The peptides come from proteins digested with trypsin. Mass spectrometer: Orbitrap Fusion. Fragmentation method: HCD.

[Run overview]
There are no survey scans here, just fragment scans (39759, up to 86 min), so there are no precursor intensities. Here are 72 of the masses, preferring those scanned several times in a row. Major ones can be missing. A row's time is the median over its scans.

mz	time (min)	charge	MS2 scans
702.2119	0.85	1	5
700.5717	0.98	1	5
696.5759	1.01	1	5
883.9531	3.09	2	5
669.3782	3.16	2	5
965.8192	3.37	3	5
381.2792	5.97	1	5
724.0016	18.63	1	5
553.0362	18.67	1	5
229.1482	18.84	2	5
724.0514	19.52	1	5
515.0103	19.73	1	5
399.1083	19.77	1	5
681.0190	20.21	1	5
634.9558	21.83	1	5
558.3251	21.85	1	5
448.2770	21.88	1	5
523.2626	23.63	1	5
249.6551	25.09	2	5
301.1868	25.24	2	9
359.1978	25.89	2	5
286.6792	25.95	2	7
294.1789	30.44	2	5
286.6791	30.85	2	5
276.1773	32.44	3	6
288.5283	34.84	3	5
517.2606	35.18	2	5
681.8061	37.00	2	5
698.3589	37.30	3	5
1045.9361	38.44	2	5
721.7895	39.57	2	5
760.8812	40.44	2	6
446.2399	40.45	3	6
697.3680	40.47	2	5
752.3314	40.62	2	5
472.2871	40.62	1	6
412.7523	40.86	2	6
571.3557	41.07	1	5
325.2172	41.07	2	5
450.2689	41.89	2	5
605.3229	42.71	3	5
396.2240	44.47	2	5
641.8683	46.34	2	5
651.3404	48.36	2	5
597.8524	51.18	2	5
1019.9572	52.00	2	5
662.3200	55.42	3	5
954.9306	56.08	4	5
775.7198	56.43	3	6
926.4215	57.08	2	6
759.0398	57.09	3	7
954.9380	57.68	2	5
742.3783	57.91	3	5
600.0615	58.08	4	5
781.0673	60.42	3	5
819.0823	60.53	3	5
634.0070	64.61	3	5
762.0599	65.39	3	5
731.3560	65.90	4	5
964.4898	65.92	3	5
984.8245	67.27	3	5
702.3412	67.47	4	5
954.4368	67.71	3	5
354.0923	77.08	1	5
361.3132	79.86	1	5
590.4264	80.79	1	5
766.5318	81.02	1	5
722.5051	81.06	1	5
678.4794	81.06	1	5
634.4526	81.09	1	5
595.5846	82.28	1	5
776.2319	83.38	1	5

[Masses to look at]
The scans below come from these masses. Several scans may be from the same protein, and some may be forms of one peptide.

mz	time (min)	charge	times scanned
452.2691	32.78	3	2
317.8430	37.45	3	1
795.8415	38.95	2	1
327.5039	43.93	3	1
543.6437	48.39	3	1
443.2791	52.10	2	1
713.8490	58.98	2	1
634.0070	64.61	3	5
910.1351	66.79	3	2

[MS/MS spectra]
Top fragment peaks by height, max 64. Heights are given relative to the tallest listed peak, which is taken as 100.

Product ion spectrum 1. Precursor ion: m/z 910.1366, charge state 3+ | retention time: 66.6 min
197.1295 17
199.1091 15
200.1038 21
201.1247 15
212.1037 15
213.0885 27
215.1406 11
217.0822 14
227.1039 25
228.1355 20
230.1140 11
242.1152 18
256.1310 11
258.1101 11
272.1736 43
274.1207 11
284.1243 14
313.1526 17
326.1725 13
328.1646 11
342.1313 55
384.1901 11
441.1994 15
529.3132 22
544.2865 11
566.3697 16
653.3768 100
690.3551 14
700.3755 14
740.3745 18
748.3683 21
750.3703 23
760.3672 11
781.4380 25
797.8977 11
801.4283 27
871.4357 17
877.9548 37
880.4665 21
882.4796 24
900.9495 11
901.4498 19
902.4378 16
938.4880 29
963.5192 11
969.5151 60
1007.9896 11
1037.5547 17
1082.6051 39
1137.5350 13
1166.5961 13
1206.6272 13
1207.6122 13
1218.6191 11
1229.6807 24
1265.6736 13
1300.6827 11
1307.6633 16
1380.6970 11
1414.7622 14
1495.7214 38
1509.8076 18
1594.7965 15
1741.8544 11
Fragment assignments: 653.3768 y(6) | 969.5151 y(9) | 272.1736 y(2) | 1082.6051 y(10) | 781.4380 y(7) | 882.4796 y(8) | 1229.6807 y(11) | 200.1038 b(2) | 1509.8076 y(14)-H2O | 740.3745 b(7) | 1414.7622 y(13) | 1741.8544 b(17)-H2O | 328.1646 b(3)
Candidate: AQQQGNLGSM(+15.99)VALNAFLSTQPANVPR
Assignment confidence: probable

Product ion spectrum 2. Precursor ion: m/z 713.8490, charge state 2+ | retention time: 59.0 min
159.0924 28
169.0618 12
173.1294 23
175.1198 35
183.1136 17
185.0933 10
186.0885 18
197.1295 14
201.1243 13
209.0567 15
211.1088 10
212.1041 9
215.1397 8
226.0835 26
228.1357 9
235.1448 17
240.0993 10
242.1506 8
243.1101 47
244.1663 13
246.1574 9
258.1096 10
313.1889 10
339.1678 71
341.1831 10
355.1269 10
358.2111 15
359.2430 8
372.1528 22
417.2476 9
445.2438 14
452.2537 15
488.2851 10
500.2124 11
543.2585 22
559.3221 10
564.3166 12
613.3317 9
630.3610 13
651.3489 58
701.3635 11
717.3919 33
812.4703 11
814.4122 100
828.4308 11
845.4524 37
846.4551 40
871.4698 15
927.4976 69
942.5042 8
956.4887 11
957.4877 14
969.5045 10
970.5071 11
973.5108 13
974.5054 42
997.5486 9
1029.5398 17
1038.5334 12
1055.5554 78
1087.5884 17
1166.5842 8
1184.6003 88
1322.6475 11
Fragment assignments: 814.4122 y(6) | 1184.6003 y(9) | 1055.5554 y(8) | 927.4976 y(7) | 651.3489 y(5) | 243.1101 b(2) | 175.1198 y(1) | 226.0835 b(2)-NH3 | 372.1528 b(3) | 1038.5334 y(8)-NH3 | 564.3166 y(4) | 500.2124 b(4) | 258.1096 QE internal | 240.0993 QE-H2O internal | 355.1269 b(3)-NH3 | 417.2476 y(3) | 1166.5842 y(9)-H2O | 242.1506 QL internal
Candidate: NQEQLYSFLER
Assignment confidence: secure

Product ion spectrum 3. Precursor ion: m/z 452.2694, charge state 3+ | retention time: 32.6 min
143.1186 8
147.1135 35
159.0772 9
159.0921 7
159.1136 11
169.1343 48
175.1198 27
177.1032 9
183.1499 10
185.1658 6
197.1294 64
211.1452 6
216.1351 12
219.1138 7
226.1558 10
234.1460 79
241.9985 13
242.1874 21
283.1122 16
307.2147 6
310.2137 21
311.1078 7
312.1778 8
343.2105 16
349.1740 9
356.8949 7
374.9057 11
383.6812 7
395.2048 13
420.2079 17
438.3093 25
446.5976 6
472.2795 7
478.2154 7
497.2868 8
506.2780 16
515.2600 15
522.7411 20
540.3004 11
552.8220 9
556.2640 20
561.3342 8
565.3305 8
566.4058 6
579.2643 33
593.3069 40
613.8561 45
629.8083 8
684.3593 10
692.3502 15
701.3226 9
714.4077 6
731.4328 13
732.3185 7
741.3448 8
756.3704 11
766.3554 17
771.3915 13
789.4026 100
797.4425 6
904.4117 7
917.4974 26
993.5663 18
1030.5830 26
Fragment assignments: 789.4026 y(7) | 234.1460 y(2) | 197.1294 PV internal | 169.1343 PV-CO internal | 613.8561 y(11)^2+ | 147.1135 y(1) | 579.2643 y(5) | 1030.5830 y(9) | 917.4974 y(8) | 438.3093 b(4) | 242.1874 IK internal | 310.2137 PVI internal | 556.2640 PLTED internal | 692.3502 y(6) | 771.3915 y(7)-H2O | 395.2048 y(7)^2+ | 216.1351 y(2)-H2O | 226.1558 b(2) | 552.8220 b(10)-NH3^2+ | 349.1740 y(3) | 561.3342 b(10)^2+ | 565.3305 y(10)^2+ | 478.2154 y(4) | 566.4058 b(5) | 446.5976 precursor-NH3^3+ | 211.1452 b(4)-NH3^2+ | 307.2147 b(3)-H2O
Candidate: KPVIKPLTEDSK
Assignment confidence: secure

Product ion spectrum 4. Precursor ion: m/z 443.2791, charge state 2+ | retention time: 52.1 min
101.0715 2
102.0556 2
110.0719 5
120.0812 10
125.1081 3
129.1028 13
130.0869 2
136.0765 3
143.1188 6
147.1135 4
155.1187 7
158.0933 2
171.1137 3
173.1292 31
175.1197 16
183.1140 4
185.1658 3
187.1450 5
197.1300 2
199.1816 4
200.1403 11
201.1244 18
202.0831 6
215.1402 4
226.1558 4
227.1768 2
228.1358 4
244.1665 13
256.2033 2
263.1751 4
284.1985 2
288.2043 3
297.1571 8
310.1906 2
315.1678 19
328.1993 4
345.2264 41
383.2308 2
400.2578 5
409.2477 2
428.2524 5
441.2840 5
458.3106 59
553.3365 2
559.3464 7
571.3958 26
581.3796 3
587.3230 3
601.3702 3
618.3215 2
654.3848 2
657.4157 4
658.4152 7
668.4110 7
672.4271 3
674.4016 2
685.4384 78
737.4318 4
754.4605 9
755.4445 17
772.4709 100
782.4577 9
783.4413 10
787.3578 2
Fragment assignments: 772.4709 y(7) | 685.4384 y(6) | 458.3106 y(4) | 345.2264 y(3) | 173.1292 a(2) | 571.3958 y(5) | 315.1678 b(3) | 201.1244 b(2) | 755.4445 y(7)-NH3 | 175.1197 y(1) | 200.1403 NL-CO internal | 754.4605 y(7)-H2O | 297.1571 b(3)-H2O | 668.4110 y(6)-NH3 | 202.0831 SN internal | 143.1188 LG-CO internal | 428.2524 b(4) | 441.2840 y(4)-NH3 | 400.2578 a(4) | 228.1358 NL internal | 328.1993 y(3)-NH3 | 183.1140 b(2)-H2O | 199.1816 LL-CO internal | 171.1137 LG internal | 288.2043 y(2) | 227.1768 LL internal | 158.0933 y(1)-NH3 | 284.1985 LLG internal
Candidate: LSNLLGIR
Assignment confidence: secure

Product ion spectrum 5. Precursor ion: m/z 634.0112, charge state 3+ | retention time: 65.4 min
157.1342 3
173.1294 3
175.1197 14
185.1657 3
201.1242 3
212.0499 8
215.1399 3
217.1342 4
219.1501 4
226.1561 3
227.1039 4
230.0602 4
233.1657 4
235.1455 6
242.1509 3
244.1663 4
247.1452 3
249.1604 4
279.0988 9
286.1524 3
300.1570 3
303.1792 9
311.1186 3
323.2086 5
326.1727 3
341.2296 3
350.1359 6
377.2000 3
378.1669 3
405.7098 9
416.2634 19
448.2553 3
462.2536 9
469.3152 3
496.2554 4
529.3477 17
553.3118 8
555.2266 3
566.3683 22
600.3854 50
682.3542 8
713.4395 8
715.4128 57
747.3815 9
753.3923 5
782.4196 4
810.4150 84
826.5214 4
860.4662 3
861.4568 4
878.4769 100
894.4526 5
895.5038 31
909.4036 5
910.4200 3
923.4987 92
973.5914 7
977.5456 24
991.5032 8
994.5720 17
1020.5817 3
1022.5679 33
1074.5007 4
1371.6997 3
Fragment assignments: 878.4769 y(7) | 923.4987 b(9) | 810.4150 b(8) | 715.4128 y(6) | 600.3854 y(5) | 1022.5679 b(10) | 895.5038 a(9) | 977.5456 y(8) | 416.2634 y(3) | 994.5720 a(10) | 529.3477 y(4) | 175.1197 y(1) | 303.1792 y(2) | 279.0988 YD internal | 405.7098 b(8)^2+ | 462.2536 b(9)^2+ | 682.3542 b(6) | 553.3118 b(5) | 350.1359 YDA internal | 753.3923 b(7) | 861.4568 y(7)-NH3 | 782.4196 a(8) | 157.1342 a(2) | 377.2000 b(7)^2+ | 286.1524 y(2)-NH3 | 341.2296 b(3) | 860.4662 y(7)-H2O | 378.1669 VYD internal | 300.1570 DAL internal | 1371.6997 b(13) | 242.1509 LQ internal
Candidate: AIRPDEAGLVYDALLQR
Assignment confidence: secure

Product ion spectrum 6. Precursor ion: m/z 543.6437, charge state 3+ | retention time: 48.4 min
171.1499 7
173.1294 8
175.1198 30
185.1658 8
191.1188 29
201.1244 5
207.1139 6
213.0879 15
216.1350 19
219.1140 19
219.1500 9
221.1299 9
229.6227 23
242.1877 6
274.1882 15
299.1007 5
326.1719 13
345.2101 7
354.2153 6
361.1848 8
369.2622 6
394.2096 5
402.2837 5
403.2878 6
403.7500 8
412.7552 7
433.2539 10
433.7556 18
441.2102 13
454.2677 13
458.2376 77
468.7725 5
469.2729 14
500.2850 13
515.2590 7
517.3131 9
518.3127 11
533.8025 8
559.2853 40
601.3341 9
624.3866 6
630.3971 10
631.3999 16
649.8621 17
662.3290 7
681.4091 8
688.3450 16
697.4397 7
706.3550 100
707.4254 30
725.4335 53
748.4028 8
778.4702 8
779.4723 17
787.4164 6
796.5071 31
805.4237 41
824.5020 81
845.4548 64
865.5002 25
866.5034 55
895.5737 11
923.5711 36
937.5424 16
Fragment assignments: 706.3550 y(6) | 824.5020 b(8) | 458.2376 y(4) | 725.4335 b(7) | 805.4237 y(7) | 559.2853 y(5) | 923.5711 b(9) | 796.5071 a(8) | 707.4254 b(7)-H2O | 175.1198 y(1) | 229.6227 y(4)^2+ | 688.3450 y(6)-H2O | 441.2102 y(4)-NH3 | 895.5737 a(9) | 185.1658 a(2) | 361.1848 y(3) | 173.1294 TV-CO internal | 403.7500 b(8)-H2O^2+ | 697.4397 a(7) | 412.7552 b(8)^2+ | 624.3866 b(6) | 369.2622 b(3) | 787.4164 y(7)-H2O | 354.2153 b(7)-H2O^2+ | 201.1244 TV internal | 394.2096 y(7)-H2O^2+
Candidate: VLRPGTTVVFTPGER
Assignment confidence: secure

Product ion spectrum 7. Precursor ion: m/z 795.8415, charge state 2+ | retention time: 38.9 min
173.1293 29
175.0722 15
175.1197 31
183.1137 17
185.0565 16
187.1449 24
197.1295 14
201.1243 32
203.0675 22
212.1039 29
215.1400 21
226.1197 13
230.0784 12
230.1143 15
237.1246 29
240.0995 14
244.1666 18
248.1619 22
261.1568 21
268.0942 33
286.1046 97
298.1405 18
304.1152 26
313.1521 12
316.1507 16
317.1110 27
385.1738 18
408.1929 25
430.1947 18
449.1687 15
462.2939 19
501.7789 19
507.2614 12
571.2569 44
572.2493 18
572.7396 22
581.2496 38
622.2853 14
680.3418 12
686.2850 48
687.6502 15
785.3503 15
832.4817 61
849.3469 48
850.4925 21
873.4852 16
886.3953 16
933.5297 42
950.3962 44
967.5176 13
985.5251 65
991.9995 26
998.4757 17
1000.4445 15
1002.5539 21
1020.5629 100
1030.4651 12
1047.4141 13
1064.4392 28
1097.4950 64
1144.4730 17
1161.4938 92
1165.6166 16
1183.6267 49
Fragment assignments: 1161.4938 y(9) | 1097.4950 y(9)-CH4SO | 686.2850 y(5) | 849.3469 y(6) | 571.2569 y(4) | 950.3962 y(7) | 581.2496 y(9)^2+ | 201.1243 b(2) | 173.1293 a(2) | 1064.4392 y(8) | 317.1110 SDN internal | 408.1929 y(3) | 572.7396 y(9)-NH3^2+ | 261.1568 y(2) | 430.1947 b(4) | 298.1405 b(3)-H2O | 572.2493 y(9)-H2O^2+ | 1144.4730 y(9)-NH3 | 183.1137 b(2)-H2O | 316.1507 b(3) | 886.3953 y(7)-CH4SO | 785.3503 y(6)-CH4SO | 1000.4445 y(8)-CH4SO | 622.2853 y(5)-CH4SO | 1047.4141 y(8)-NH3 | 507.2614 y(4)-CH4SO | 313.1521 PNT internal
Candidate: ISDNPNTYDYM(+15.99)NK
Assignment confidence: secure

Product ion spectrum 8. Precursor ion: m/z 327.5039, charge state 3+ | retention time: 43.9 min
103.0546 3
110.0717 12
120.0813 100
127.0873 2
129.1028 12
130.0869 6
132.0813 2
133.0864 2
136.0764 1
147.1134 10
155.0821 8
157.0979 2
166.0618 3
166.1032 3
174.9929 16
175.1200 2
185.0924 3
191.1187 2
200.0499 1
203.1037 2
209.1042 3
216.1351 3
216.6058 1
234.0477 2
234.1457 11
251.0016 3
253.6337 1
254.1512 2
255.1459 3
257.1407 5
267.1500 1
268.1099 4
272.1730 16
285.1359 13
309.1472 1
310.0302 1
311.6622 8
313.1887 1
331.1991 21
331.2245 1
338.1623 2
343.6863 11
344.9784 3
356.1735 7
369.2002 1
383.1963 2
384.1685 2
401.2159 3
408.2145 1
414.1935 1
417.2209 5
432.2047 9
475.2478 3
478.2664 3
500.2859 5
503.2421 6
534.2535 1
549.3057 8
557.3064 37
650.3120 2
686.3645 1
Fragment assignments: 120.0813 imm. F | 331.1991 y(3) | 285.1359 FH internal | 129.1028 y(1)-H2O | 110.0717 imm. H | 234.1457 y(2) | 343.6863 y(6)^2+ | 147.1134 y(1) | 432.2047 b(3) | 549.3057 y(5) | 356.1735 FHA internal | 130.0869 y(1)-NH3 | 503.2421 b(4) | 417.2209 y(7)^2+ | 257.1407 FH-CO internal | 166.1032 y(3)^2+ | 209.1042 HA internal | 475.2478 a(4) | 185.0924 PS internal | 216.1351 y(2)-H2O | 478.2664 y(4) | 157.0979 y(3)-H2O^2+ | 650.3120 b(5) | 414.1935 b(3)-H2O | 408.2145 y(7)-H2O^2+ | 313.1887 y(3)-H2O | 686.3645 y(6) | 267.1500 a(2) | 216.6058 b(3)^2+
Candidate: FFHAFPSK
Assignment confidence: secure

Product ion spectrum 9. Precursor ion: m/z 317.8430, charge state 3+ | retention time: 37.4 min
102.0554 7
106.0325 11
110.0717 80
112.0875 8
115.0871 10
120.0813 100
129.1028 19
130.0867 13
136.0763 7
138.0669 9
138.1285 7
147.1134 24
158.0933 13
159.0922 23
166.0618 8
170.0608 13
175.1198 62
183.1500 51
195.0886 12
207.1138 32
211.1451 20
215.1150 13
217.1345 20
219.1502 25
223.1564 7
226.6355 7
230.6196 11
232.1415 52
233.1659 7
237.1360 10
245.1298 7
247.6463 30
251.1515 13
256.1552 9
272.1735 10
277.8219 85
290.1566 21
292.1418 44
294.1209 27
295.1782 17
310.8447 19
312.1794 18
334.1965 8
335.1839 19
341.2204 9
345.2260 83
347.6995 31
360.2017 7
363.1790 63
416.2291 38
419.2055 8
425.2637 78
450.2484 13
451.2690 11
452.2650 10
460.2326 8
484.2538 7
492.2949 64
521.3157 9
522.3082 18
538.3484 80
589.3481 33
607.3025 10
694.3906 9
Fragment assignments: 120.0813 imm. F | 345.2260 y(3) | 110.0717 imm. H | 492.2949 y(4) | 363.1790 b(4) | 175.1198 y(1) | 232.1415 y(2) | 292.1418 b(3) | 589.3481 y(5) | 217.1345 PF-CO internal | 335.1839 a(4) | 295.1782 y(5)^2+ | 215.1150 y(2)-NH3 | 158.0933 y(1)-NH3 | 195.0886 GH internal | 230.6196 b(5)^2+ | 607.3025 b(6) | 460.2326 b(5) | 112.0875 imm. R-NH3 | 245.1298 PF internal
Candidate: PGHAPFLGR
Assignment confidence: secure

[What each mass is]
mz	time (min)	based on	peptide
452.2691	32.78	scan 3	KPVIKPLTEDSK
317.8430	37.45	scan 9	PGHAPFLGR
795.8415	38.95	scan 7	ISDNPNTYDYM(+15.99)NK
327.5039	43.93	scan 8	FFHAFPSK
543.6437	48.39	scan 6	VLRPGTTVVFTPGER
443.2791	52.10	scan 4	LSNLLGIR
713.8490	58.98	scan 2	NQEQLYSFLER
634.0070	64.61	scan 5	AIRPDEAGLVYDALLQR
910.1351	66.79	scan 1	AQQQGNLGSM(+15.99)VALNAFLSTQPANVPR